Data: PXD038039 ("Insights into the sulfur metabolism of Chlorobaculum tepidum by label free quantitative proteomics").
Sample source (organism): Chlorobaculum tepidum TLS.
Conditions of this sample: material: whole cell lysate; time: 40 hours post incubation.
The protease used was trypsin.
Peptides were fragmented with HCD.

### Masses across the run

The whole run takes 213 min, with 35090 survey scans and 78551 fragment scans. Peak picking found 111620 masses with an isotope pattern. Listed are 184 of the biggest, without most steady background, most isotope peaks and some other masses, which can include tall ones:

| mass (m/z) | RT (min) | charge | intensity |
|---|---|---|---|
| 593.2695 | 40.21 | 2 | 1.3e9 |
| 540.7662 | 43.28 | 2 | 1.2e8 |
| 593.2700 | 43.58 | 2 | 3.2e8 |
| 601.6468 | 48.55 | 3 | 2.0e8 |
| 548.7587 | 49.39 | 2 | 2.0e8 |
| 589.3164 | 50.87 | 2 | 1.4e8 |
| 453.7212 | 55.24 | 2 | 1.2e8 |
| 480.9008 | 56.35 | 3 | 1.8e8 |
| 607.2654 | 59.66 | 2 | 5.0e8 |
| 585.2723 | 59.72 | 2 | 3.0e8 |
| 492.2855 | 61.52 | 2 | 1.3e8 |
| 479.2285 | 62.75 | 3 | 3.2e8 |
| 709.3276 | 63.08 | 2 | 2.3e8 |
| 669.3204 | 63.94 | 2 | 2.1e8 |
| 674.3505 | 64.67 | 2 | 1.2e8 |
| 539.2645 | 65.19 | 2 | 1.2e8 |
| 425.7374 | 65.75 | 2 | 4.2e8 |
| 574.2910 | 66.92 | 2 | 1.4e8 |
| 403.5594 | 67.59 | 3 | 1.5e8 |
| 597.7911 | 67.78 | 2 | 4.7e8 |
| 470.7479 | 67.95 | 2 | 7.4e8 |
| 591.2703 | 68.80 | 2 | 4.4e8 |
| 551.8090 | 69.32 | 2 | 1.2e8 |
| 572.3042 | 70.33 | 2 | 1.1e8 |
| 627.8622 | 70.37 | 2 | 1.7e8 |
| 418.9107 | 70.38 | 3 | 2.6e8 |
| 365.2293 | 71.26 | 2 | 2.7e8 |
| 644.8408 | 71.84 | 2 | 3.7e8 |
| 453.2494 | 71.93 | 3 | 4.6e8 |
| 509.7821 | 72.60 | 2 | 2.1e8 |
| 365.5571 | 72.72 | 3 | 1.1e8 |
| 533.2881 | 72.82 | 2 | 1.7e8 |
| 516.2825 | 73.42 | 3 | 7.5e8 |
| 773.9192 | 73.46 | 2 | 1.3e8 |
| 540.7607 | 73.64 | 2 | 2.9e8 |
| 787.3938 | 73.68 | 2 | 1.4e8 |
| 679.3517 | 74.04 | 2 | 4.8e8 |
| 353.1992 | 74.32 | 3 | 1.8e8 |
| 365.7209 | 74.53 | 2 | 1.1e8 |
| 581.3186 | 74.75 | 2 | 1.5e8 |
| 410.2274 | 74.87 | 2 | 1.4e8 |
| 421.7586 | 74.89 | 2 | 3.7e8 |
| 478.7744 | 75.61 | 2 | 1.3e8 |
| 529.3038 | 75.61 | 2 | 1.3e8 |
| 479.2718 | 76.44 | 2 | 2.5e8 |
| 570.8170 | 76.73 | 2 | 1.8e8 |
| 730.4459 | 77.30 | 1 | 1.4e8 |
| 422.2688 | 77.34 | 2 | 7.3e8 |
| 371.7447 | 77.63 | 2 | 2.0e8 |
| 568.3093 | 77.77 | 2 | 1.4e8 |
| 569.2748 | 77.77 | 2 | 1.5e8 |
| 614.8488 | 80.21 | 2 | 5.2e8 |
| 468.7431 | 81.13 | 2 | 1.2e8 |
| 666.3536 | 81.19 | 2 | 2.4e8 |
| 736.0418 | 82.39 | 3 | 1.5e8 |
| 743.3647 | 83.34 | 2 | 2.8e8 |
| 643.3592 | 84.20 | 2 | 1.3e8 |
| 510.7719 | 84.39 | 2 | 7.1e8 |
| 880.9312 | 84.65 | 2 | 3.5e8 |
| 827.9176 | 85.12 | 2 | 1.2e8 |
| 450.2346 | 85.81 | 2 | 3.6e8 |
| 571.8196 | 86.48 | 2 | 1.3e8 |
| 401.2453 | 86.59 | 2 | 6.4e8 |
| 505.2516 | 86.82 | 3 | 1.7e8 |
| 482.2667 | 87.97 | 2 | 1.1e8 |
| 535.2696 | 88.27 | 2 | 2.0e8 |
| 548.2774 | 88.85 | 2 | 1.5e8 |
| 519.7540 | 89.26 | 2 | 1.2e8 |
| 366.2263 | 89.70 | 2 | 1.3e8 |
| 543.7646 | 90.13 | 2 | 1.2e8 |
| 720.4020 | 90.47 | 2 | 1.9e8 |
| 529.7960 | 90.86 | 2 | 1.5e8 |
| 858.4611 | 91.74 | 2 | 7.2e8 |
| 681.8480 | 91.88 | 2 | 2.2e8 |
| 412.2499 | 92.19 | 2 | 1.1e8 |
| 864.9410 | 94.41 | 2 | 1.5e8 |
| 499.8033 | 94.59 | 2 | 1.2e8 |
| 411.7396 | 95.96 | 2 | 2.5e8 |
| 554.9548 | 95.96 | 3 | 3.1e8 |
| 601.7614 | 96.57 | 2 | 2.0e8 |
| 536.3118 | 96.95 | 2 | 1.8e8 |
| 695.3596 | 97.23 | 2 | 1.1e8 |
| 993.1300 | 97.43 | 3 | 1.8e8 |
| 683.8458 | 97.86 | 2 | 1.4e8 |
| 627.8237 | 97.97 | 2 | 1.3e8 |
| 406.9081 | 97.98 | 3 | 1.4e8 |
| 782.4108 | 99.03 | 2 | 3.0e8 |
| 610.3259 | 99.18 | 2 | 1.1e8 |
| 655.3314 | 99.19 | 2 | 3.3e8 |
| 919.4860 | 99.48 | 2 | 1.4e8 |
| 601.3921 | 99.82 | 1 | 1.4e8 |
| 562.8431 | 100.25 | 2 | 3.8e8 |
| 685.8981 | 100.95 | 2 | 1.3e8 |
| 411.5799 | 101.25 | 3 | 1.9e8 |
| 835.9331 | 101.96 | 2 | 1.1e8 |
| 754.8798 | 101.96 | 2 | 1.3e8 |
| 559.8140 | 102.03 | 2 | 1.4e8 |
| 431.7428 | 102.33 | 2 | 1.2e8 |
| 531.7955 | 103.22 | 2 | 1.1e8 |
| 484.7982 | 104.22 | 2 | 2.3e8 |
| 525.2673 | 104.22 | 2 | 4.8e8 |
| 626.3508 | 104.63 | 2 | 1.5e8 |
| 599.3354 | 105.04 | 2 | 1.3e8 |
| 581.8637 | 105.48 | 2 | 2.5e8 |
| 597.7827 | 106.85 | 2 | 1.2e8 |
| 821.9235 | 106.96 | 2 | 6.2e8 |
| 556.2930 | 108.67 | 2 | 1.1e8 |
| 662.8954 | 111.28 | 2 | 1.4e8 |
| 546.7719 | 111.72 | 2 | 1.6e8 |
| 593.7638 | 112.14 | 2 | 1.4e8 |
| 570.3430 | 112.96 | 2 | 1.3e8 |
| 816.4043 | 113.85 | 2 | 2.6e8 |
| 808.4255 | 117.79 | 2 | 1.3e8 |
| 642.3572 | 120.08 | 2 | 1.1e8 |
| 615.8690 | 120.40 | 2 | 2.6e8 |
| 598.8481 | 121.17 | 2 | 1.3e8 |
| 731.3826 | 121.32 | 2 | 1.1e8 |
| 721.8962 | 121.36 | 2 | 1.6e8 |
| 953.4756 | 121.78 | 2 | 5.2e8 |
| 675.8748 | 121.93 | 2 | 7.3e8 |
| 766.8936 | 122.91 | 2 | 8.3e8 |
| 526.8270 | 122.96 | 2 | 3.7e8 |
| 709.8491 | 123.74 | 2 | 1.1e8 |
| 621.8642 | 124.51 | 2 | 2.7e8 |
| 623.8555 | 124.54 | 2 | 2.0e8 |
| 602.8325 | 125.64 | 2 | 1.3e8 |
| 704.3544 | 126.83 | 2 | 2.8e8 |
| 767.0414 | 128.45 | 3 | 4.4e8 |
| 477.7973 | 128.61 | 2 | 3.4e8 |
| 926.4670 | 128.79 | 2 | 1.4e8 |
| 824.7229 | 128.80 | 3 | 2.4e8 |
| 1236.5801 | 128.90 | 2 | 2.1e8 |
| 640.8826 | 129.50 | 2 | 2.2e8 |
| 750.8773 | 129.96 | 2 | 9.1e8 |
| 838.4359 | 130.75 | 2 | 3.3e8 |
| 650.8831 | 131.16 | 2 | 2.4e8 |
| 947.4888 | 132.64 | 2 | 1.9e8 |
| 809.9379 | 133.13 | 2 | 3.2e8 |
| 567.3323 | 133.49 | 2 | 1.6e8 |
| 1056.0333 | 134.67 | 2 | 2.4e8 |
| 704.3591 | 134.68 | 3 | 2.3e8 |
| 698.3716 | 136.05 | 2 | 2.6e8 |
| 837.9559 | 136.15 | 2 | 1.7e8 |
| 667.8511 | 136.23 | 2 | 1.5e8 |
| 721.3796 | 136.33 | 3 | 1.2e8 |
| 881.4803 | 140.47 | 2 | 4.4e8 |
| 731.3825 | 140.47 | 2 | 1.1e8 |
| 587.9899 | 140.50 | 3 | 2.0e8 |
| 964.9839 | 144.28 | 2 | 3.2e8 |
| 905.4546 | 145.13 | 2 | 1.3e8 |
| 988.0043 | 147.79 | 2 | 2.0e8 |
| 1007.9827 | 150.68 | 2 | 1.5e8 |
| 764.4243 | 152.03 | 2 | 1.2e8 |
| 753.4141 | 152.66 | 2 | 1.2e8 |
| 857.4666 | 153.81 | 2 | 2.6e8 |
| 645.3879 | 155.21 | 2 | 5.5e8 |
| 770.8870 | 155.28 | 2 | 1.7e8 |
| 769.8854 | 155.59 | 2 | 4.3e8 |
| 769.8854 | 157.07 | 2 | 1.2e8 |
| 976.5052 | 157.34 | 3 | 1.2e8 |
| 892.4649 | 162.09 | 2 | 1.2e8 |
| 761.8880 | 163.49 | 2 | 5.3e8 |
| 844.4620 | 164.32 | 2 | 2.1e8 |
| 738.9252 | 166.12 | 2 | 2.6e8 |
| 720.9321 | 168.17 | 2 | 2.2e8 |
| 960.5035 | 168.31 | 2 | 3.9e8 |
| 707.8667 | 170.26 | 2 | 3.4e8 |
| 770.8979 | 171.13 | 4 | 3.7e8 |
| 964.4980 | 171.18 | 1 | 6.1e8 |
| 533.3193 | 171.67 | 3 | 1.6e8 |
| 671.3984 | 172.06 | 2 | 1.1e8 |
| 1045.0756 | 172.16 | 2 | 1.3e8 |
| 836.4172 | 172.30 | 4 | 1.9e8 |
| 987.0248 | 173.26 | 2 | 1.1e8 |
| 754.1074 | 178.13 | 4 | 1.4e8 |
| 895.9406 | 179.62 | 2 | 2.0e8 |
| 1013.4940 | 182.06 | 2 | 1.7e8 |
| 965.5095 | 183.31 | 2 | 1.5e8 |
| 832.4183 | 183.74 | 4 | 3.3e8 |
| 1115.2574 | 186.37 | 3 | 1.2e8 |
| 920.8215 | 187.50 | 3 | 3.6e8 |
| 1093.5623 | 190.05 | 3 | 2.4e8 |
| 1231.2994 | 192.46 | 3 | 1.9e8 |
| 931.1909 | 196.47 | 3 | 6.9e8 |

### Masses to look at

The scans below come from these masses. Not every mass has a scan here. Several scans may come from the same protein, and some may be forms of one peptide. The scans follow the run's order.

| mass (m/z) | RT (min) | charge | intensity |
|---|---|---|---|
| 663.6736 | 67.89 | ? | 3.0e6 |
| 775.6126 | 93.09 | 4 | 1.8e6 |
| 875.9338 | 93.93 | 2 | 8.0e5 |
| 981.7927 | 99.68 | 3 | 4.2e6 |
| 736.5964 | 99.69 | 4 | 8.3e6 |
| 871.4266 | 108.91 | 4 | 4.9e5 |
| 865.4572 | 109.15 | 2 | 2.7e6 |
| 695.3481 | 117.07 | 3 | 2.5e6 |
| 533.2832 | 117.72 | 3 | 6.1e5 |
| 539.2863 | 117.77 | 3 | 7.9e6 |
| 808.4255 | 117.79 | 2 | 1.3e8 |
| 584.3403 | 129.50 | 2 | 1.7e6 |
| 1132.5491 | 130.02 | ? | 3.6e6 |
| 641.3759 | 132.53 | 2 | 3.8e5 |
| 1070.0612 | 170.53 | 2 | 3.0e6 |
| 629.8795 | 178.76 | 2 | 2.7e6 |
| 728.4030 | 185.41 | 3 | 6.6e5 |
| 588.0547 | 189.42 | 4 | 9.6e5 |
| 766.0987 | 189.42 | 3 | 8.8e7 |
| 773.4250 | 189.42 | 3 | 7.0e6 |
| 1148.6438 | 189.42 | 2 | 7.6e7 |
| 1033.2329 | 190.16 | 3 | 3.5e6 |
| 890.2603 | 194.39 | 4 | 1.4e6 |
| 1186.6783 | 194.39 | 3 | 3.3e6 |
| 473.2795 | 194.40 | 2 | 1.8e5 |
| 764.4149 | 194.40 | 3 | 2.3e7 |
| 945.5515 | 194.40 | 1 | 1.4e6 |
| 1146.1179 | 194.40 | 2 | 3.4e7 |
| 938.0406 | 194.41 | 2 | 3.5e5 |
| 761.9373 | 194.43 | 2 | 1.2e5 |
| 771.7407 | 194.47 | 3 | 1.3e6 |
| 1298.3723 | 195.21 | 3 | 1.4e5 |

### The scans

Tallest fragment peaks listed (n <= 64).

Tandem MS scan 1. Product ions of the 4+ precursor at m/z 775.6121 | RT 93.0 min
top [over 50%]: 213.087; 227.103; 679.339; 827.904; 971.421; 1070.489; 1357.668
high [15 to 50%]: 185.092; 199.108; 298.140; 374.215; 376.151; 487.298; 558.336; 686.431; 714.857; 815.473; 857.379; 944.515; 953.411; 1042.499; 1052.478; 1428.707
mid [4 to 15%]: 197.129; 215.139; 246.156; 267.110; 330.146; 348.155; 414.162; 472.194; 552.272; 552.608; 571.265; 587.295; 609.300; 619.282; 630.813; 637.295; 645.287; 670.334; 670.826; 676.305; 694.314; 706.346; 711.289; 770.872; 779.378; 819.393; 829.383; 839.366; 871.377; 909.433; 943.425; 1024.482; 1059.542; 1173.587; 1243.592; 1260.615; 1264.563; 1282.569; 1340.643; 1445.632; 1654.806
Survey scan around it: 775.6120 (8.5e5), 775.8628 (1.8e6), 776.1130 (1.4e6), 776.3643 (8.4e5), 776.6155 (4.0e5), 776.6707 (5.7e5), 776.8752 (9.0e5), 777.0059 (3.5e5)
What it could be:
#1 ELQEHGYNVPDYPEAPSNDEEKAIQAR - very high
From: Isocitrate dehydrogenase [NADP] (icd, Q8KFH5)
Fragment matches: 185.092 [int PS]; 197.129 [int VP]; 199.108 [int PE-28]; 213.087 [int PD]; 215.139 [a(2)]; 227.103 [int PE]; 246.156 [y(2)]; 267.110 [int EH]; 298.140 [int PEA]; 374.215 [y(3)]; 376.151 [int PDY]; 414.162 [int PSND]; 472.194 [int HGYN]; 487.298 [y(4)]; 552.272 [y(15)^3+]; 552.608 [y(15)^3+ isotope]; 558.336 [y(5)]; 587.295 [y(10)^2+]; 609.300 [a(5)]; 619.282 [b(5)-18]; 630.813 [y(11)^2+]; 637.295 [b(5)]; 670.334 [y(12)-18^2+]; 670.826 [y(12)-17^2+]; 676.305 [b(6)-18]; 679.339 [y(12)^2+]; 686.431 [y(6)]; 694.314 [b(6)]; 706.346 [y(13)-17^2+]; 714.857 [y(13)^2+]; 770.872 [y(14)-17^2+]; 779.378 [y(14)^2+]; 815.473 [y(7)]; 819.393 [y(15)-17^2+]; 827.904 [y(15)^2+]; 829.383 [a(7)]; 839.366 [b(7)-18]; 857.379 [b(7)]; 909.433 [y(16)^2+]; 943.425 [a(8)]; 944.515 [y(8)]; 953.411 [b(8)-18]; 971.421 [b(8)]; 1042.499 [a(9)]; 1052.478 [b(9)-18]; 1059.542 [y(9)]; 1070.489 [b(9)]; 1173.587 [y(10)]; 1243.592 [y(11)-17]; 1260.615 [y(11)]; 1264.563 [b(11)-18]; 1282.569 [b(11)]; 1340.643 [y(12)-17]; 1357.668 [y(12)]; 1428.707 [y(13)]; 1445.632 [b(12)]; 1654.806 [y(15)]

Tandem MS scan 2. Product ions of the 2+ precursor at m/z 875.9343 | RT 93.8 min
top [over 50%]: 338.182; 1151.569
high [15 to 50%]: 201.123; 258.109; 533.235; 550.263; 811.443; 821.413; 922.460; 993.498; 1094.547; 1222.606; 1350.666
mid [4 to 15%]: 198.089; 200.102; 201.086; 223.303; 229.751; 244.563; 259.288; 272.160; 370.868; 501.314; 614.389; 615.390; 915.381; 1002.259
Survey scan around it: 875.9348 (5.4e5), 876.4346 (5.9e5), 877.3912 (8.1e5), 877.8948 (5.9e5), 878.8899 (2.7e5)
What it could be:
#1 SLAEGAAGTATGTLPDYR - very high
From: N(6)-L-threonylcarbamoyladenine synthase (CT0139, Q8KG29)
Fragment matches: 200.102 [int GAA]; 201.086 [int AE]; 201.123 [b(2)]; 258.109 [int AEG]; 272.160 [b(3)]; 338.182 [y(2)]; 533.235 [y(4)-17]; 550.263 [y(4)]; 821.413 [y(7)]; 922.460 [y(8)]; 993.498 [y(9)]; 1094.547 [y(10)]; 1151.569 [y(11)]; 1222.606 [y(12)]; 1350.666 [y(14)]

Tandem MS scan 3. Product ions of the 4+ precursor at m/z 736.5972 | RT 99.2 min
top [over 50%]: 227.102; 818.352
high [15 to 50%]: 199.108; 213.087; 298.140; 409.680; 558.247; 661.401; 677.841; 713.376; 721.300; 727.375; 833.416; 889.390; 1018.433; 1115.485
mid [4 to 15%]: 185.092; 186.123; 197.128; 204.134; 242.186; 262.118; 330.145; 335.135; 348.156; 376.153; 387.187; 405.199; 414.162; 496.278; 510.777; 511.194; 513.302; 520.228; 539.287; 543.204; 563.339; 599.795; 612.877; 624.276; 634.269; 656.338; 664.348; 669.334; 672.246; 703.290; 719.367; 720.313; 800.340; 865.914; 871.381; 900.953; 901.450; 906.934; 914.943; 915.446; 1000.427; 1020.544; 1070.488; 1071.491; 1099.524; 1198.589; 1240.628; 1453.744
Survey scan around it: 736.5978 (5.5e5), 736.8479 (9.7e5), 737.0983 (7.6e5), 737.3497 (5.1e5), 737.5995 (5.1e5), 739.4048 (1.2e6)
What it could be:
#1 AAIKELQEHGYNVPDYPEAPSNDEEK - very high
From: Isocitrate dehydrogenase [NADP] (icd, Q8KFH5)
Fragment matches: 185.092 [int PS]; 197.128 [int VP]; 199.108 [int PE-28]; 213.087 [int PD]; 227.102 [int PE]; 242.186 [int IK]; 298.140 [int PEA]; 335.135 [int GYN]; 376.153 [int PDY]; 387.187 [y(3)-18]; 405.199 [y(3)]; 409.680 [y(7)^2+]; 414.162 [int PSND]; 496.278 [b(5)-17]; 510.777 [b(9)^2+]; 513.302 [b(5)]; 520.228 [y(4)]; 539.287 [b(10)^2+]; 543.204 [int PSNDE]; 558.247 [y(10)^2+]; 634.269 [y(5)]; 669.334 [b(12)-17^2+]; 672.246 [int PSNDEE]; 677.841 [b(12)^2+]; 703.290 [y(6)-18]; 721.300 [y(6)]; 727.375 [b(13)^2+]; 800.340 [y(7)-18]; 818.352 [y(7)]; 833.416 [b(15)^2+]; 871.381 [y(8)-18]; 889.390 [y(8)]; 914.943 [b(16)^2+]; 915.446 [b(16)^2+ isotope]; 1000.427 [y(9)-18]; 1018.433 [y(9)]; 1020.544 [b(9)]; 1115.485 [y(10)]; 1240.628 [b(11)]; 1453.744 [b(13)]

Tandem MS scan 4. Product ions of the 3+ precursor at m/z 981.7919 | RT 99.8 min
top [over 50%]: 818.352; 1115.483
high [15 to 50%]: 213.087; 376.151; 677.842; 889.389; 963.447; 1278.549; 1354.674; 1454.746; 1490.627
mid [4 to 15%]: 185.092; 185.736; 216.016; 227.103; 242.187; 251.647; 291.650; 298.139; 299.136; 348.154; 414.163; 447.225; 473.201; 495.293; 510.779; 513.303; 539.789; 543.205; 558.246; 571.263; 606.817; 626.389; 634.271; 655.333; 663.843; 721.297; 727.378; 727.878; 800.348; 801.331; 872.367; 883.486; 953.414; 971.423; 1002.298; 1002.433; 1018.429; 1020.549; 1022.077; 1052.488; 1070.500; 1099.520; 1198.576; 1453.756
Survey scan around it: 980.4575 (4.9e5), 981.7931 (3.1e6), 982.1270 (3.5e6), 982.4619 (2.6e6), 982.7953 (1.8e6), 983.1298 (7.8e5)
The same neutral mass as scan 3, at another charge. Recurring here: scan 3's b(13)^2+, y(5), y(6), y(7), y(8), y(9), y(10) and y(10)^2+.
What it could be:
#1 AAIKELQEHGYNVPDYPEAPSNDEEK - very high
From: Isocitrate dehydrogenase [NADP] (icd, Q8KFH5)
Fragment matches: 185.092 [int PS]; 213.087 [int PD]; 227.103 [int PE]; 242.187 [int IK]; 298.139 [int PEA]; 299.136 [int PSN]; 376.151 [int PDY]; 414.163 [int PSND]; 473.201 [int PDYP]; 495.293 [b(5)-18]; 510.779 [b(9)^2+]; 513.303 [b(5)]; 543.205 [int PSNDE]; 558.246 [y(10)^2+]; 626.389 [b(6)]; 634.271 [y(5)]; 677.842 [b(12)^2+]; 721.297 [y(6)]; 727.378 [b(13)^2+]; 727.878 [b(13)^2+ isotope]; 800.348 [y(7)-18]; 801.331 [y(7)-17]; 818.352 [y(7)]; 872.367 [y(8)-17]; 883.486 [b(8)]; 889.389 [y(8)]; 953.414 [y(17)-18^2+]; 1018.429 [y(9)]; 1020.549 [b(9)]; 1115.483 [y(10)]; 1278.549 [y(11)]; 1354.674 [b(12)]; 1453.756 [b(13)]; 1490.627 [y(13)]

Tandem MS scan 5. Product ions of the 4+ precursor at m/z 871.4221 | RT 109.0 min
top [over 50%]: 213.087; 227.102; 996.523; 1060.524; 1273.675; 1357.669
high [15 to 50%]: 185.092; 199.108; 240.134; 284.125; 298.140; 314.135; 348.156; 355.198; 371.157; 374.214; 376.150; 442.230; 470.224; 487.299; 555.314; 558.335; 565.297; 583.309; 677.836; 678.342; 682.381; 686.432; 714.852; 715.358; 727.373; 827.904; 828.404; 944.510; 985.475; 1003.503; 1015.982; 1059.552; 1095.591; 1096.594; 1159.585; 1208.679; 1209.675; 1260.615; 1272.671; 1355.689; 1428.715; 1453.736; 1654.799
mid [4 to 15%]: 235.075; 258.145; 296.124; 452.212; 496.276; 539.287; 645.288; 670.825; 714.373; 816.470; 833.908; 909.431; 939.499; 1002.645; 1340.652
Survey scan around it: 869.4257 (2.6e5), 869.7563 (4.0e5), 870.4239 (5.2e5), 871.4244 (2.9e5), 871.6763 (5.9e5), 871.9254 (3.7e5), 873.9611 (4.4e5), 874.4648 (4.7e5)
Relative to scan 1, the neutral mass is about 383.24 Da heavier. The peaks in common include that scan's y(9), y(11), y(12), y(13), y(13)^2+, y(15), y(15)^2+ and y(16)^2+. Shifted by that mass: that scan's b(9) to 1453.736 (b(13) here).
What it could be:
#1 AAIKELQEHGYNVPDYPEAPSNDEEKAIQAR - high
From: Isocitrate dehydrogenase [NADP] (icd, Q8KFH5)
Fragment matches: 298.140 [int PEA]; 374.214 [y(3)]; 376.150 [int PDY]; 487.299 [y(4)]; 496.276 [b(5)-17]; 539.287 [b(10)^2+]; 558.335 [y(5)]; 670.825 [y(12)-17^2+]; 677.836 [b(12)^2+]; 678.342 [b(12)^2+ isotope]; 686.432 [y(6)]; 714.852 [y(13)^2+]; 715.358 [y(13)^2+ isotope]; 727.373 [b(13)^2+]; 827.904 [y(15)^2+]; 828.404 [y(15)^2+ isotope]; 909.431 [y(16)^2+]; 944.510 [y(8)]; 1059.552 [y(9)]; 1260.615 [y(11)]; 1340.652 [y(12)-17]; 1357.669 [y(12)]; 1428.715 [y(13)]; 1453.736 [b(13)]; 1654.799 [y(15)]
Likely also present: SPEGVLVGTVM(ox)QGGPAAR [z=2] - 185.092 [b(2)]; 314.135 [b(3)]; 371.157 [b(4)]; 470.224 [b(5)]; 583.309 [b(6)]; 682.381 [b(7)]; 1003.503 [y(10)]; 1060.524 [y(11)]; 1159.585 [y(12)]; 1272.671 [y(13)]

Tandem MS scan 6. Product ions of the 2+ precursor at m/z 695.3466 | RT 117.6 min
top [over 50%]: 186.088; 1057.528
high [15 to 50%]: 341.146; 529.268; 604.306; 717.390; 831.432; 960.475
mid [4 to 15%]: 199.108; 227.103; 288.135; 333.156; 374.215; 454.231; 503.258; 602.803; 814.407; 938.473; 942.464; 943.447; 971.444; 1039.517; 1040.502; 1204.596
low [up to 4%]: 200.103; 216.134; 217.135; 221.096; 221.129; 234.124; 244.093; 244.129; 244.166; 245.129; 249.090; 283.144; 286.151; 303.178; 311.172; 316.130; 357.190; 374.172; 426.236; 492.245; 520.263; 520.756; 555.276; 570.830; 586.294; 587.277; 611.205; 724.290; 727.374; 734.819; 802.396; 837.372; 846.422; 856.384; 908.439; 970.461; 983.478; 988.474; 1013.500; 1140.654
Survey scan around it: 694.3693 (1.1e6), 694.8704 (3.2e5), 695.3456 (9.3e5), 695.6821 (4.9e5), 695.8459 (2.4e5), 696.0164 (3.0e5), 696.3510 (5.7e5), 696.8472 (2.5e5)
What it could be:
#1 ANFPENLTEAQR - high
From: Isocitrate dehydrogenase [NADP] (icd, Q8KFH5)
Fragment matches: 186.088 [b(2)]; 199.108 [int PE-28]; 200.103 [int AQ]; 217.135 [int FP-28]; 227.103 [int PE]; 244.093 [int EN]; 245.129 [int FP]; 286.151 [y(2)-17]; 303.178 [y(2)]; 316.130 [b(3)-17]; 333.156 [b(3)]; 341.146 [int PEN]; 357.190 [y(3)-17]; 374.172 [int FPE]; 374.215 [y(3)]; 454.231 [int PENL]; 503.258 [y(4)]; 520.263 [y(9)-18^2+]; 520.756 [y(9)-17^2+]; 529.268 [y(9)^2+]; 555.276 [int PENLT]; 586.294 [y(5)-18]; 587.277 [y(5)-17]; 602.803 [y(10)^2+]; 604.306 [y(5)]; 717.390 [y(6)]; 814.407 [y(7)-17]; 831.432 [y(7)]; 942.464 [y(8)-18]; 943.447 [y(8)-17]; 960.475 [y(8)]; 1039.517 [y(9)-18]; 1040.502 [y(9)-17]; 1057.528 [y(9)]; 1204.596 [y(10)]

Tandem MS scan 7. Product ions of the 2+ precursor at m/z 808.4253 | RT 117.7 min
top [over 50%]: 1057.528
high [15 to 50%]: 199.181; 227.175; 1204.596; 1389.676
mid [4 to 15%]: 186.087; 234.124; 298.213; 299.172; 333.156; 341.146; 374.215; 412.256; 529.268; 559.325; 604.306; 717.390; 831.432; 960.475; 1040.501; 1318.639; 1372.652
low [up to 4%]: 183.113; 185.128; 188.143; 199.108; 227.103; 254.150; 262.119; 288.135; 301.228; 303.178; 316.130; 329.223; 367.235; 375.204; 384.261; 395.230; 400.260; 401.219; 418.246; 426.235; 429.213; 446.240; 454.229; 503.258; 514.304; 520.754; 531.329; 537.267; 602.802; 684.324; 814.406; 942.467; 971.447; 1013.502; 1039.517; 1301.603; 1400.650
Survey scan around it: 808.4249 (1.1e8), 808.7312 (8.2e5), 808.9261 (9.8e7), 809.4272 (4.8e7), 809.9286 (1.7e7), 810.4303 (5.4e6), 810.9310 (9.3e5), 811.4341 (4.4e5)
Against scan 6, the neutral mass is about 226.16 Da heavier. Shared peaks include scan 6's y(5), y(6), y(7), y(8), y(9), y(9)^2+, y(10) and y(10)^2+. Moved by the same mass: that scan's b(2) to 412.256 (b(4) here), b(3) to 559.325 (b(5) here).
What it could be:
#1 IIANFPENLTEAQR - very high
From: Isocitrate dehydrogenase [NADP] (icd, Q8KFH5)
Fragment matches: 185.128 [int IA]; 186.087 [int AN]; 199.108 [int PE-28]; 199.181 [a(2)]; 227.103 [int PE]; 227.175 [b(2)]; 234.124 [int NF-28]; 262.119 [int NF]; 298.213 [b(3)]; 299.172 [int IAN]; 303.178 [y(2)]; 333.156 [int ANF]; 341.146 [int PEN]; 374.215 [y(3)]; 384.261 [a(4)]; 395.230 [b(4)-17]; 412.256 [b(4)]; 446.240 [int IANF]; 454.229 [int PENL]; 503.258 [y(4)]; 520.754 [y(9)-17^2+]; 529.268 [y(9)^2+]; 531.329 [a(5)]; 559.325 [b(5)]; 602.802 [y(10)^2+]; 604.306 [y(5)]; 684.324 [int PENLTE]; 717.390 [y(6)]; 814.406 [y(7)-17]; 831.432 [y(7)]; 942.467 [y(8)-18]; 960.475 [y(8)]; 1039.517 [y(9)-18]; 1040.501 [y(9)-17]; 1057.528 [y(9)]; 1204.596 [y(10)]; 1301.603 [y(11)-17]; 1318.639 [y(11)]; 1372.652 [y(12)-17]; 1389.676 [y(12)]

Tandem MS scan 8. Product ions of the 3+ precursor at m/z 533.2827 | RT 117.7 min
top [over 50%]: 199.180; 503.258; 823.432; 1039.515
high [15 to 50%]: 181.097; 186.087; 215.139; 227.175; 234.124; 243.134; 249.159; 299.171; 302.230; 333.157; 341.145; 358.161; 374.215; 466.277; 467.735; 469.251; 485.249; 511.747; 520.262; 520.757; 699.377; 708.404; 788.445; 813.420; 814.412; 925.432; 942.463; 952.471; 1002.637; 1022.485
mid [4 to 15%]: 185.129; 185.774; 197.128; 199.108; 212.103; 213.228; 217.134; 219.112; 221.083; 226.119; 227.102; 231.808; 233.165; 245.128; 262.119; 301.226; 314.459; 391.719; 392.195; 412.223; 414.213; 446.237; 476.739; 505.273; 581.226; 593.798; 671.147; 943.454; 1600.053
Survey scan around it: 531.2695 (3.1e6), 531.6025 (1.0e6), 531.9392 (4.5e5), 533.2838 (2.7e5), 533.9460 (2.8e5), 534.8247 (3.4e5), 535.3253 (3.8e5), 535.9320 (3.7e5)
Relative to scan 7, the neutral mass is about 18.01 Da lighter. Shared peaks include scan 7's b(2), y(3) and y(4). Shifted by that mass, divided by the ion's charge: scan 7's y(6) to 699.377, y(7) to 813.420, y(8) to 942.463, y(9) to 1039.515, y(9)^2+ to 520.262.
What it could be:
#1 IIANFPENLT(-h2o)EAQR - high
From: Isocitrate dehydrogenase [NADP] (icd, Q8KFH5)
Fragment matches: 199.180 [a(2)]; 227.175 [b(2)]; 299.171 [int IAN]; 333.157 [int ANF]; 341.145 [int PEN]; 374.215 [y(3)]; 446.237 [int IANF]; 485.249 [y(4)-18]; 503.258 [y(4)]; 511.747 [y(9)-17^2+]; 520.262 [y(9)^2+]; 593.798 [y(10)^2+]; 699.377 [y(6)]; 813.420 [y(7)]; 925.432 [y(8)-17]; 942.463 [y(8)]; 1022.485 [y(9)-17]; 1039.515 [y(9)]

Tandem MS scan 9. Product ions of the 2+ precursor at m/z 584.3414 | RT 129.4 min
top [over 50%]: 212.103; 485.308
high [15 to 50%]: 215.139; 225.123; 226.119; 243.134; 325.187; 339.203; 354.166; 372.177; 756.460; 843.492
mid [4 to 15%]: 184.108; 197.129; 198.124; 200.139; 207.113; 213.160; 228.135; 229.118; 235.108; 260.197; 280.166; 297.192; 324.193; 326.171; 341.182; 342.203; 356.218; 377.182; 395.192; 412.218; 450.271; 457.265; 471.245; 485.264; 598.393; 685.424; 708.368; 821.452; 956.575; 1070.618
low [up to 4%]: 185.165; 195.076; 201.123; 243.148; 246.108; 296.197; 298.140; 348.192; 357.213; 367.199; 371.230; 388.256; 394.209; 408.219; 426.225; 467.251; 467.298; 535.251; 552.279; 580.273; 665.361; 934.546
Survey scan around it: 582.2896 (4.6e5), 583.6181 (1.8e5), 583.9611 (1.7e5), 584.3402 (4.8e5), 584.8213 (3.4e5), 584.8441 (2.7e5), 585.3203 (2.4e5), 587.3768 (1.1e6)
What it could be:
#1 PNISASIPQLK - very high
From: Isocitrate dehydrogenase [NADP] (icd, Q8KFH5)
Fragment matches: 184.108 [a(2)]; 195.076 [b(2)-17]; 198.124 [int PQ-28]; 200.139 [int NI-28]; 201.123 [int IS]; 212.103 [b(2)]; 226.119 [int PQ]; 228.135 [int NI]; 246.108 [int SAS]; 260.197 [y(2)]; 297.192 [a(3)]; 325.187 [b(3)]; 339.203 [int IPQ]; 371.230 [y(3)-17]; 388.256 [y(3)]; 394.209 [b(4)-18]; 395.192 [b(4)-17]; 412.218 [b(4)]; 467.298 [y(4)-18]; 485.308 [y(4)]; 552.279 [b(6)-18]; 598.393 [y(5)]; 665.361 [b(7)-18]; 685.424 [y(6)]; 756.460 [y(7)]; 843.492 [y(8)]; 956.575 [y(9)]; 1070.618 [y(10)]

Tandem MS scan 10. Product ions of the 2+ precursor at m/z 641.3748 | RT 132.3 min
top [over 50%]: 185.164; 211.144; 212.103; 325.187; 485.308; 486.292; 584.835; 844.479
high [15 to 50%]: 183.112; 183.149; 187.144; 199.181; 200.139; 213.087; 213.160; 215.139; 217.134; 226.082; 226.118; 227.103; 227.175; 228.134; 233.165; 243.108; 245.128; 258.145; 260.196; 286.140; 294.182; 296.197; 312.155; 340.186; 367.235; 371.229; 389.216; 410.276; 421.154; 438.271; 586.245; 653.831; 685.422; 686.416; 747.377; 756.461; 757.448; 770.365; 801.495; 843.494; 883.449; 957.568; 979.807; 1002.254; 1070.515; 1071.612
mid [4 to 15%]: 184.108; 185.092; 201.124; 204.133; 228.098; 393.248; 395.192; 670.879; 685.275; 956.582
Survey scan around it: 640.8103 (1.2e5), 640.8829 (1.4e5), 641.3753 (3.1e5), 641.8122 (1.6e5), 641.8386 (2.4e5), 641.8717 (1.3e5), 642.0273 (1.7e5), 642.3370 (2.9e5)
What it could be:
#1 LPNISASIPQ(deam)LK - high
From: Isocitrate dehydrogenase [NADP] (icd, Q8KFH5)
Fragment matches: 183.149 [a(2)]; 211.144 [b(2)]; 260.196 [y(2)]; 325.187 [b(3)]; 340.186 [int IPQ(deam)]; 371.229 [y(3)-18]; 410.276 [a(4)]; 438.271 [b(4)]; 486.292 [y(4)]; 584.835 [y(11)^2+]; 686.416 [y(6)]; 757.448 [y(7)]; 844.479 [y(8)]; 957.568 [y(9)]; 1071.612 [y(10)]

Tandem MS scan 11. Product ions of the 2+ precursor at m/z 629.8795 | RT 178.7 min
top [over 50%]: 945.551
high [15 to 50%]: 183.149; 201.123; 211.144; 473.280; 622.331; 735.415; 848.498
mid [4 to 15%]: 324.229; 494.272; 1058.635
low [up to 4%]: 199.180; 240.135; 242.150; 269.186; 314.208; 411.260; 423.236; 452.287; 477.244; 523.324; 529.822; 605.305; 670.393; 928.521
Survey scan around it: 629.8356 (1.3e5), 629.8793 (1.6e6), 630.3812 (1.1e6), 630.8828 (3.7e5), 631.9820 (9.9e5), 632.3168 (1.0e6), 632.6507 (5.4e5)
What it could be:
#1 SLLPIIQAFTR - very high
From: Isocitrate dehydrogenase [NADP] (icd, Q8KFH5)
Fragment matches: 183.149 [int LP-28]; 201.123 [b(2)]; 211.144 [int LP]; 242.150 [int IQ]; 314.208 [b(3)]; 324.229 [int LLP]; 411.260 [b(4)]; 423.236 [y(3)]; 452.287 [int PIIQ]; 473.280 [y(8)^2+]; 477.244 [y(4)-17]; 494.272 [y(4)]; 523.324 [int PIIQA]; 529.822 [y(9)^2+]; 605.305 [y(5)-17]; 622.331 [y(5)]; 670.393 [int PIIQAF]; 735.415 [y(6)]; 848.498 [y(7)]; 928.521 [y(8)-17]; 945.551 [y(8)]; 1058.635 [y(9)]

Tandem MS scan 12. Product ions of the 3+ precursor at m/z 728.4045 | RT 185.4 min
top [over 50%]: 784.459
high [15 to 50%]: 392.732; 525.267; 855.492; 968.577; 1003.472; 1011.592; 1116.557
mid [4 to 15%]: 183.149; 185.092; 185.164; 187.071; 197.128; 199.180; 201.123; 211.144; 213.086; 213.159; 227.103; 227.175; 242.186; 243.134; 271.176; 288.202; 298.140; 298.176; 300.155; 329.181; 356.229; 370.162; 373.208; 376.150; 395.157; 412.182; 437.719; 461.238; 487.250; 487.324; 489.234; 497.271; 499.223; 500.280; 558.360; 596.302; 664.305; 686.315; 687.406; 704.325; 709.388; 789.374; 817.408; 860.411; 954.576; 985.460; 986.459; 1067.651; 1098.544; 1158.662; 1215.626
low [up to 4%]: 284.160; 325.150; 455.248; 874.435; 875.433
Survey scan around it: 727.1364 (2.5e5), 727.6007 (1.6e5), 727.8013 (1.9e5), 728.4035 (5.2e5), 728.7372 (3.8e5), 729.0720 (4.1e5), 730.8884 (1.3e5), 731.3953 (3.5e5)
What it could be:
#1 PDYLSQLGELVLAPEANIIK - very high
From: Isocitrate dehydrogenase [NADP] (icd, Q8KFH5)
Fragment matches: 185.092 [a(2)]; 185.164 [int LV-28]; 187.071 [int GE]; 199.180 [int II-28]; 201.123 [int LS]; 213.086 [b(2)]; 213.159 [int LV]; 227.103 [int PE]; 227.175 [int II]; 242.186 [y(2)-18]; 243.134 [int EL]; 298.140 [int APE]; 300.155 [int LGE]; 329.181 [int LSQ]; 376.150 [b(3)]; 392.732 [y(7)^2+]; 412.182 [int PEAN]; 461.238 [a(4)]; 487.324 [y(4)]; 489.234 [b(4)]; 525.267 [int PEANI]; 558.360 [y(5)]; 686.315 [b(6)-18]; 687.406 [y(6)]; 704.325 [b(6)]; 784.459 [y(7)]; 817.408 [b(7)]; 855.492 [y(8)]; 874.435 [b(8)]; 875.433 [b(8) isotope]; 968.577 [y(9)]; 985.460 [b(9)-18]; 986.459 [b(9)-18 isotope]; 1003.472 [b(9)]; 1067.651 [y(10)]; 1098.544 [b(10)-18]; 1116.557 [b(10)]; 1215.626 [b(11)]

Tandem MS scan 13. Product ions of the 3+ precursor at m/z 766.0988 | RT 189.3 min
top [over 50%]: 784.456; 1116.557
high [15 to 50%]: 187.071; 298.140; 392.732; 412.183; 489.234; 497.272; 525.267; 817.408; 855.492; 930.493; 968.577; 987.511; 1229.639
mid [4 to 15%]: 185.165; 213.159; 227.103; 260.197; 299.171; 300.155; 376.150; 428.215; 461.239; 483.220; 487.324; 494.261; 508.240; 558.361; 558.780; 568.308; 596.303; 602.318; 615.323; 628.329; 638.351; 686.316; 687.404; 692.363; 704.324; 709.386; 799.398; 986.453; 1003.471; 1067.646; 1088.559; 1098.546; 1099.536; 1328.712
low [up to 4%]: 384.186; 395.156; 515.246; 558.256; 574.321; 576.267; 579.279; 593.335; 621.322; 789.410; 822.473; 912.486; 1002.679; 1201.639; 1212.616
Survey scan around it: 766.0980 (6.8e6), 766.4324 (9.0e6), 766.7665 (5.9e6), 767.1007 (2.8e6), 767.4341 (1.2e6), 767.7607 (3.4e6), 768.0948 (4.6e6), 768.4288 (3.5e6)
Against scan 12, the neutral mass is about 113.08 Da heavier. Recurring here: that scan's y(4), y(5), y(6), y(7), y(7)^2+, y(8), y(9) and y(10). Shifted by that mass: that scan's b(3) to 489.234 (b(4) here), b(4) to 602.318 (b(5) here), b(6) to 817.408 (b(7) here), b(7) to 930.493 (b(8) here), b(8) to 987.511 (b(9) here).
What it could be:
#1 IPDYLSQLGELVLAPEANIIK - high
From: Isocitrate dehydrogenase [NADP] (icd, Q8KFH5)
Fragment matches: 185.165 [int LV-28]; 187.071 [int GE]; 213.159 [int LV]; 227.103 [int PE]; 260.197 [y(2)]; 298.140 [int APE]; 299.171 [int QLG]; 300.155 [int LGE]; 376.150 [int PDY]; 392.732 [y(7)^2+]; 412.183 [int PEAN]; 428.215 [int QLGE]; 461.239 [a(4)]; 487.324 [y(4)]; 489.234 [b(4)]; 525.267 [int PEANI]; 558.361 [y(5)]; 574.321 [a(5)]; 576.267 [int PDYLS]; 602.318 [b(5)]; 638.351 [int PEANII]; 687.404 [y(6)]; 704.324 [int PDYLSQ]; 784.456 [y(7)]; 789.410 [a(7)]; 799.398 [b(7)-18]; 817.408 [b(7)]; 855.492 [y(8)]; 912.486 [b(8)-18]; 930.493 [b(8)]; 968.577 [y(9)]; 987.511 [b(9)]; 1067.646 [y(10)]; 1088.559 [a(10)]; 1098.546 [b(10)-18]; 1099.536 [b(10)-17]; 1116.557 [b(10)]; 1201.639 [a(11)]; 1212.616 [b(11)-17]; 1229.639 [b(11)]; 1328.712 [b(12)]

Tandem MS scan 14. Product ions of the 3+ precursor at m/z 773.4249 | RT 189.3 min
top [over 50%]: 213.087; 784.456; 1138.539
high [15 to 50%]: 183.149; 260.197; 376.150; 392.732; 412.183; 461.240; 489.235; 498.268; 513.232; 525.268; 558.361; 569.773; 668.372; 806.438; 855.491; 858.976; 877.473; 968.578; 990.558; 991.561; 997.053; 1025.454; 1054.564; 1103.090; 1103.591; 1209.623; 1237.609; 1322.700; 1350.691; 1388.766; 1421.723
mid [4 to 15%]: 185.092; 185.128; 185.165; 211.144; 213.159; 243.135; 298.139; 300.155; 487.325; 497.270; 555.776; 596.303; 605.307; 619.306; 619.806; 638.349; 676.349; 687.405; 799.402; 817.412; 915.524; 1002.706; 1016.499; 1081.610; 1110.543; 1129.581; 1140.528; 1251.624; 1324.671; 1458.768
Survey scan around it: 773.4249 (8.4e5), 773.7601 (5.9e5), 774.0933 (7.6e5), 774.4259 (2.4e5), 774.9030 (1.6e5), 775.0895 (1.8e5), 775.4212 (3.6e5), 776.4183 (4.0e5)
Compared with scan 13, the neutral mass is about 21.98 Da heavier. Shared peaks include scan 13's y(2), y(4), y(5), y(6), y(7), y(7)^2+, y(8) and y(9). Shifted by that mass: that scan's b(10) to 1138.539, b(11) to 1251.624, b(12) to 1350.691.
What it could be:
#1 IPDYLSQLGELVLAPEANIIK + a sodium ion in place of a proton (+21.982 Da) (site open) - high
From: Isocitrate dehydrogenase [NADP] (icd, Q8KFH5)
Fragment matches: 183.149 [a(2)]; 185.092 [int PD-28]; 185.128 [int LA]; 185.165 [int LV-28]; 211.144 [b(2)]; 213.087 [int PD]; 213.159 [int LV]; 260.197 [y(2)]; 298.139 [int APE]; 376.150 [int PDY]; 392.732 [y(7)^2+]; 412.183 [int PEAN]; 461.240 [a(4)]; 487.325 [y(4)]; 489.235 [b(4)]; 525.268 [int PEANI]; 558.361 [y(5)]; 638.349 [int PEANII]; 687.405 [y(6)]; 784.456 [y(7)]; 799.402 [b(7)-18]; 817.412 [b(7)]; 855.491 [y(8)]; 858.976 [y(16)^2+]; 915.524 [y(17)^2+]; 968.578 [y(9)]; 997.053 [y(18)^2+]; 1054.564 [y(19)^2+]; 1103.090 [y(20)^2+]; 1103.591 [y(20)^2+ isotope]; 1110.543 [a(10)]; 1138.539 [b(10)]; 1251.624 [b(11)]; 1322.700 [a(12)]; 1350.691 [b(12)]; 1388.766 [y(13)]

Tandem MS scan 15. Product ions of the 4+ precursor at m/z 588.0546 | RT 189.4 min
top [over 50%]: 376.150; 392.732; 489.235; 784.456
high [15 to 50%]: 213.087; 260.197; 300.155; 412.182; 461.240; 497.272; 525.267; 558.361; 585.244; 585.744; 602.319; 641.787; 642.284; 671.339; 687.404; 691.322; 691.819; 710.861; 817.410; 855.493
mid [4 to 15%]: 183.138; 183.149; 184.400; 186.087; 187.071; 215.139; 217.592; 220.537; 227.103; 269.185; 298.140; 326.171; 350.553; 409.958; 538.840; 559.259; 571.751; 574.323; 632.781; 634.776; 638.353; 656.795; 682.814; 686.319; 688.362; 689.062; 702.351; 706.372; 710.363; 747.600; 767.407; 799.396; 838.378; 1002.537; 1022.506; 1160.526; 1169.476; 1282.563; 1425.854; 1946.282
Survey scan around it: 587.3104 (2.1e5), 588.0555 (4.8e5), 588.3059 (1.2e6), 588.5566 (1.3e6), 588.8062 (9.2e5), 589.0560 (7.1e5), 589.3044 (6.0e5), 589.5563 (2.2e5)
Compared with scan 13, this peptide measures about 52.91 Da heavier. Shared peaks include scan 13's b(5), b(7), y(2), y(5), y(6), y(7), y(7)^2+ and y(8). Moved by the same mass: that scan's b(10) to 1169.476, b(11) to 1282.563.
What it could be:
#1 IPDYLSQLGELVLAPEANIIK with an iron(III) ion in place of three protons (+52.911 Da) (unlocalised) - high
From: Isocitrate dehydrogenase [NADP] (icd, Q8KFH5)
Fragment matches: 183.149 [a(2)]; 260.197 [y(2)]; 298.140 [int APE]; 326.171 [b(3)]; 376.150 [int PDY]; 392.732 [y(7)^2+]; 412.182 [int PEAN]; 461.240 [a(4)]; 489.235 [b(4)]; 525.267 [int PEANI]; 558.361 [y(5)]; 574.323 [a(5)]; 602.319 [b(5)]; 638.353 [int PEANII]; 671.339 [b(6)-18]; 687.404 [y(6)]; 710.363 [y(13)^2+]; 784.456 [y(7)]; 799.396 [b(7)-18]; 817.410 [b(7)]; 855.493 [y(8)]; 1169.476 [b(10)]; 1282.563 [b(11)]

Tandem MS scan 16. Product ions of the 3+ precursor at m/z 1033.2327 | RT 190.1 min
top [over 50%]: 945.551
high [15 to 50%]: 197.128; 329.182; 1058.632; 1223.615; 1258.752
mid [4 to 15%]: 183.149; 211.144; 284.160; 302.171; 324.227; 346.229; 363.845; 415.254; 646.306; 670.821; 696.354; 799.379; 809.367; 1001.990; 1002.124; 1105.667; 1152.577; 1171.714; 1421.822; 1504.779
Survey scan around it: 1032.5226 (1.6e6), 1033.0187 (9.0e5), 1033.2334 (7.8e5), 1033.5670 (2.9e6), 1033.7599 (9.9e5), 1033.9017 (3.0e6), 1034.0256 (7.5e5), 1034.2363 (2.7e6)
What it could be:
#1 STIIYTKTDEAPALATYSLLPIIQAFTR - high
From: Isocitrate dehydrogenase [NADP] (icd, Q8KFH5)
Fragment matches: 183.149 [int LP-28]; 211.144 [int LP]; 284.160 [b(3)-18]; 302.171 [b(3)]; 324.227 [int LLP]; 415.254 [b(4)]; 696.354 [b(13)^2+]; 945.551 [y(8)]; 1058.632 [y(9)]; 1152.577 [b(10)]; 1171.714 [y(10)]; 1223.615 [b(11)]; 1258.752 [y(11)]; 1421.822 [y(12)]; 1504.779 [b(14)]

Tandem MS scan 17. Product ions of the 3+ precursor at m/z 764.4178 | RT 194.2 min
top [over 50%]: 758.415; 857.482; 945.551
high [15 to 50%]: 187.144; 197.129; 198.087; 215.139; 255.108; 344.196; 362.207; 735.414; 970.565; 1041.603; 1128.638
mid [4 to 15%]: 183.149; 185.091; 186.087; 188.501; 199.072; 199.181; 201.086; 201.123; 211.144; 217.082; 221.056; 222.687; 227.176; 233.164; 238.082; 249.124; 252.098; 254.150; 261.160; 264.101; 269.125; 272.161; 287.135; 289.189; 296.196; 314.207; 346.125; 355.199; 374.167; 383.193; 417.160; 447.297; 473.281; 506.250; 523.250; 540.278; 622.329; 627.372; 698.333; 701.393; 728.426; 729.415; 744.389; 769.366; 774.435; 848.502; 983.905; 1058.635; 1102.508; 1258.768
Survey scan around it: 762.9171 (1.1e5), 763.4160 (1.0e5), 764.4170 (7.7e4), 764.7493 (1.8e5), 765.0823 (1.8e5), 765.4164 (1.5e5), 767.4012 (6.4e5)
Compared with scan 16, this peptide measures about 806.44 Da lighter. The peaks in common include that scan's y(8), y(9) and y(11). Shifted by that mass: scan 16's b(10) to 346.125 (b(3) here), b(11) to 417.160 (b(4) here), b(14) to 698.333 (b(7) here).
What it could be:
#1 TDEAPALATYSLLPIIQAFTR - very high
From: Isocitrate dehydrogenase [NADP] (icd, Q8KFH5)
Fragment matches: 199.072 [b(2)-18]; 217.082 [b(2)]; 296.196 [int SLL-18]; 314.207 [int SLL]; 346.125 [b(3)]; 417.160 [b(4)]; 473.281 [y(8)^2+]; 622.329 [y(5)]; 698.333 [b(7)]; 735.414 [y(6)]; 758.415 [prec-18^3+]; 769.366 [b(8)]; 848.502 [y(7)]; 945.551 [y(8)]; 1041.603 [y(9)-17]; 1058.635 [y(9)]; 1102.508 [b(11)-18]; 1258.768 [y(11)]

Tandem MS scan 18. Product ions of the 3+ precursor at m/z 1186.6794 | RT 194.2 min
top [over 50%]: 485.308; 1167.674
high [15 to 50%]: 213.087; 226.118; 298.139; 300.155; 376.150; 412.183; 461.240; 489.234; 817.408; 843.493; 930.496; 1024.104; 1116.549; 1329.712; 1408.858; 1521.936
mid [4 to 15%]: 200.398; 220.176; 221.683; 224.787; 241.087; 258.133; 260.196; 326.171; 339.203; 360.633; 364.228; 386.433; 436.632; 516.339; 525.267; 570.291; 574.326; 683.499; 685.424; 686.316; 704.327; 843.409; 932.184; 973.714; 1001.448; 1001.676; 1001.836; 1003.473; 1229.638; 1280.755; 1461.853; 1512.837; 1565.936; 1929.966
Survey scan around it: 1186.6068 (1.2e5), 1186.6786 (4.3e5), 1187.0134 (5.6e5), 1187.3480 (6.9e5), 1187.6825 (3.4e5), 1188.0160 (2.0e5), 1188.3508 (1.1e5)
Compared with scan 13, this peptide measures about 1261.74 Da heavier. The peaks in common include that scan's b(4), b(7), b(8), b(10), b(11) and y(2).
What it could be:
#1 IPDYLSQLGELVLAPEANIIKLPNISASIPQLK - high
From: Isocitrate dehydrogenase [NADP] (icd, Q8KFH5)
Fragment matches: 213.087 [int PD]; 226.118 [int PQ]; 260.196 [y(2)]; 298.139 [int APE]; 300.155 [int LGE]; 326.171 [b(3)]; 339.203 [int IPQ]; 376.150 [int PDY]; 412.183 [int PEAN]; 461.240 [a(4)]; 485.308 [y(4)]; 489.234 [b(4)]; 525.267 [int PEANI]; 570.291 [int PNISAS]; 685.424 [y(6)]; 704.327 [int PDYLSQ]; 817.408 [b(7)]; 843.493 [y(8)]; 930.496 [b(8)]; 1116.549 [b(10)]; 1167.674 [y(11)]; 1229.638 [b(11)]; 1280.755 [y(12)]; 1408.858 [y(13)]; 1512.837 [b(14)]; 1521.936 [y(14)]

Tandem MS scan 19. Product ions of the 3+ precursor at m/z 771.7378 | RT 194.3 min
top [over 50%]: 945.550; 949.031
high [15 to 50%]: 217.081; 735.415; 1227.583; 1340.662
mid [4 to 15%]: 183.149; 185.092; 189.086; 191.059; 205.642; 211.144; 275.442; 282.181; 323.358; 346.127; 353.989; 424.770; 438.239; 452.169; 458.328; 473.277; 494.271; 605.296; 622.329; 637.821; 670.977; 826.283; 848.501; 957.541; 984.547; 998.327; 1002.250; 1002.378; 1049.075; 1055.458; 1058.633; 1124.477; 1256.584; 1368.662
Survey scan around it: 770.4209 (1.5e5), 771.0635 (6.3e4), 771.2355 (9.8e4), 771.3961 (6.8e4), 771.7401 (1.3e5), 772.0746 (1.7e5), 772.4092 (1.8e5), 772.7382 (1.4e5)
What it could be: no confident match

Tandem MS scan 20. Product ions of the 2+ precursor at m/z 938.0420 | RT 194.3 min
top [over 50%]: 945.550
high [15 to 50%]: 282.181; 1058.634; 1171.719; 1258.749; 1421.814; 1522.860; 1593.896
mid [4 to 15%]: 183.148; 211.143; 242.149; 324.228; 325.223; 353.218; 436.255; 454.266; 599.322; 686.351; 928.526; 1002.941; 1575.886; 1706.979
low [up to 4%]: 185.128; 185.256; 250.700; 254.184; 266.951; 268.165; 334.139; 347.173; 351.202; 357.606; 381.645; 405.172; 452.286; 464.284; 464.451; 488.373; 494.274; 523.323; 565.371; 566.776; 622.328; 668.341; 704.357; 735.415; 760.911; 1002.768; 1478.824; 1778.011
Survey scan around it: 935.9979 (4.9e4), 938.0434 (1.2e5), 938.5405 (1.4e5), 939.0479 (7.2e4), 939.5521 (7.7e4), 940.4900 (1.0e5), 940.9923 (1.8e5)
Compared with scan 17, this peptide measures about 416.16 Da lighter. The two peak together, so the shorter may have broken off the longer in the ion source. Shared peaks include that scan's y(5), y(6), y(8), y(9) and y(11).
What it could be:
#1 PALATYSLLPIIQAFTR - very high
From: Isocitrate dehydrogenase [NADP] (icd, Q8KFH5)
Fragment matches: 183.148 [int LP-28]; 185.128 [int AL]; 211.143 [int LP]; 242.149 [int IQ]; 254.184 [a(3)]; 282.181 [b(3)]; 324.228 [int LLP]; 325.223 [a(4)]; 347.173 [int QAF]; 353.218 [b(4)]; 436.255 [b(5)-18]; 452.286 [int PIIQ]; 454.266 [b(5)]; 494.274 [y(4)]; 523.323 [int PIIQA]; 599.322 [b(6)-18]; 622.328 [y(5)]; 686.351 [b(7)-18]; 704.357 [b(7)]; 735.415 [y(6)]; 928.526 [y(8)-17]; 945.550 [y(8)]; 1058.634 [y(9)]; 1171.719 [y(10)]; 1258.749 [y(11)]; 1421.814 [y(12)]; 1522.860 [y(13)]; 1575.886 [y(14)-18]; 1593.896 [y(14)]; 1706.979 [y(15)]; 1778.011 [y(16)]

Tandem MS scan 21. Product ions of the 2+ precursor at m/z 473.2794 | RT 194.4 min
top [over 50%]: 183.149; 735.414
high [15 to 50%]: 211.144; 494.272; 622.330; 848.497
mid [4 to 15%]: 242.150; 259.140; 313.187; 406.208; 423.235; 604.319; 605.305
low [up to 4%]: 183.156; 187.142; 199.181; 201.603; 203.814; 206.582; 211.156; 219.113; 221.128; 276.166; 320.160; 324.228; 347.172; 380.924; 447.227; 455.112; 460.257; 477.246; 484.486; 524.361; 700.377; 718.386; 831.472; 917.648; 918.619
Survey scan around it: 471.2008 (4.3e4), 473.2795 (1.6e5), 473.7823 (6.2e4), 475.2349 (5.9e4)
Relative to scan 11, the neutral mass is about 313.20 Da lighter. The peaks in common include scan 11's y(3), y(4), y(5), y(6) and y(7).
What it could be:
#1 PIIQAFTR - very high
From: Isocitrate dehydrogenase [NADP] (icd, Q8KFH5)
Fragment matches: 183.149 [a(2)]; 211.144 [b(2)]; 219.113 [int AF]; 242.150 [int IQ]; 259.140 [y(2)-17]; 276.166 [y(2)]; 313.187 [int IQA]; 320.160 [int AFT]; 324.228 [b(3)]; 347.172 [int QAF]; 406.208 [y(3)-17]; 423.235 [y(3)]; 460.257 [int IQAF]; 477.246 [y(4)-17]; 494.272 [y(4)]; 604.319 [y(5)-18]; 605.305 [y(5)-17]; 622.330 [y(5)]; 718.386 [y(6)-17]; 735.414 [y(6)]; 831.472 [y(7)-17]; 848.497 [y(7)]

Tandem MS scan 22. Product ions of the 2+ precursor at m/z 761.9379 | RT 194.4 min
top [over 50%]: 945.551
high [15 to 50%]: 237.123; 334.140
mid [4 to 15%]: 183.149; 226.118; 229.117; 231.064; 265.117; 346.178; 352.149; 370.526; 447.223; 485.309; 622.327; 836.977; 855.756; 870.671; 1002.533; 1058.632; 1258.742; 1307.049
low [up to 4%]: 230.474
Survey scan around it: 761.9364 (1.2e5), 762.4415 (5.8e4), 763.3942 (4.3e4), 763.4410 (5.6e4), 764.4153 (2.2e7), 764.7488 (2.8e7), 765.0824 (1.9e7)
Against scan 11, this peptide measures about 264.12 Da heavier. Shared peaks include scan 11's y(5), y(8) and y(9).
What it could be:
#1 TYSLLPIIQAFTR - high
From: Isocitrate dehydrogenase [NADP] (icd, Q8KFH5)
Fragment matches: 237.123 [a(2)]; 265.117 [b(2)]; 334.140 [b(3)-18]; 352.149 [b(3)]; 447.223 [b(4)-18]; 622.327 [y(5)]; 945.551 [y(8)]; 1058.632 [y(9)]; 1258.742 [y(11)]

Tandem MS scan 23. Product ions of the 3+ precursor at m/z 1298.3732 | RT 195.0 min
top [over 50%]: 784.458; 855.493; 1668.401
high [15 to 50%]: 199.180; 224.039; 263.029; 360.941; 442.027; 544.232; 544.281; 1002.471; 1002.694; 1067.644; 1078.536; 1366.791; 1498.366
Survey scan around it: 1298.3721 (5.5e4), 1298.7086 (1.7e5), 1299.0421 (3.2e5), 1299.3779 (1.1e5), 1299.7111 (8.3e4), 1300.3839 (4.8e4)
Relative to scan 13, this peptide measures about 1596.82 Da heavier. The peaks in common include scan 13's y(7), y(8) and y(10).
What it could be:
#1 IIANFPENLTEAQRIPDYLSQLGELVLAPEANIIK - low
From: Isocitrate dehydrogenase [NADP] (icd, Q8KFH5), if the peptide is right
Fragment matches: 199.180 [a(2)]; 784.458 [y(7)]; 855.493 [y(8)]; 1067.644 [y(10)]; 1366.791 [y(13)]

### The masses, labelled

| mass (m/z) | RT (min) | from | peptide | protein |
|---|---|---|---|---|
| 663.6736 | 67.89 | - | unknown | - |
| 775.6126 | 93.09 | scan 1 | ELQEHGYNVPDYPEAPSNDEEKAIQAR | icd |
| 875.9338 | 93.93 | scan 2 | SLAEGAAGTATGTLPDYR | N(6)-L-threonylcarbamoyladenine synthase (Q8KG29) |
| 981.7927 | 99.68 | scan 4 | AAIKELQEHGYNVPDYPEAPSNDEEK | icd |
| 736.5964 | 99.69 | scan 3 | AAIKELQEHGYNVPDYPEAPSNDEEK | icd |
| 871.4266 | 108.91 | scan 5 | AAIKELQEHGYNVPDYPEAPSNDEEKAIQAR | icd |
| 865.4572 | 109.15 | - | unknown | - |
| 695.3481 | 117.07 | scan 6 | ANFPENLTEAQR | icd |
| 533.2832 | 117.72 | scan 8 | IIANFPENLT(-h2o)EAQR | icd |
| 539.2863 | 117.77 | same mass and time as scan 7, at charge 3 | IIANFPENLTEAQR | icd |
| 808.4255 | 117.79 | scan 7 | IIANFPENLTEAQR | icd |
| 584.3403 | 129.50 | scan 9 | PNISASIPQLK | icd |
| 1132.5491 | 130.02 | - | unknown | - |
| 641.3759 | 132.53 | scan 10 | LPNISASIPQ(deam)LK | icd |
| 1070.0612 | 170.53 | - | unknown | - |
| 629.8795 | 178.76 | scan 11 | SLLPIIQAFTR | icd |
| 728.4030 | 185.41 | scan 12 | PDYLSQLGELVLAPEANIIK | icd |
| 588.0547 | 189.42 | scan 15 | IPDYLSQLGELVLAPEANIIK + an iron(III) ion in place of three protons (+52.911 Da) (site open) | icd |
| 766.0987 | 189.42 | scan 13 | IPDYLSQLGELVLAPEANIIK | icd |
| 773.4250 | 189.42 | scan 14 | IPDYLSQLGELVLAPEANIIK and a sodium ion in place of a proton (+21.982 Da), position not fixed by the fragments | icd |
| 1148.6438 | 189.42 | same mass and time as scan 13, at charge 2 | IPDYLSQLGELVLAPEANIIK | icd |
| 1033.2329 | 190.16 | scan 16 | STIIYTKTDEAPALATYSLLPIIQAFTR | icd |
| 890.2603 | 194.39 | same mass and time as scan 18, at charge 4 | IPDYLSQLGELVLAPEANIIKLPNISASIPQLK | icd |
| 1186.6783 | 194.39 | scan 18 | IPDYLSQLGELVLAPEANIIKLPNISASIPQLK | icd |
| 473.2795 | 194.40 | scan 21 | PIIQAFTR | icd |
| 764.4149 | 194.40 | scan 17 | TDEAPALATYSLLPIIQAFTR | icd |
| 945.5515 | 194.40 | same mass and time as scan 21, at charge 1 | PIIQAFTR | icd |
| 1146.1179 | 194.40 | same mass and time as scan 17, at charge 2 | TDEAPALATYSLLPIIQAFTR | icd |
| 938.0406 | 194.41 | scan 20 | PALATYSLLPIIQAFTR | icd |
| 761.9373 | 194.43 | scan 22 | TYSLLPIIQAFTR | icd |
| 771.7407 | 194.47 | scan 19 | unknown | - |
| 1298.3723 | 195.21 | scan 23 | IIANFPENLTEAQRIPDYLSQLGELVLAPEANIIK (uncertain) | icd, if the peptide is right |

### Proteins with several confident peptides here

- Scans 1, 3, 4, 5, 6, 7, 8, 9, 10, 11, 12, 13, 14, 15, 16, 17, 18, 20, 21 and 22: 16 peptides of Isocitrate dehydrogenase [NADP] (icd, Q8KFH5). These scans cover residues 5-32 and 49-126 of its 741 residues. Scan 23 may belong here too.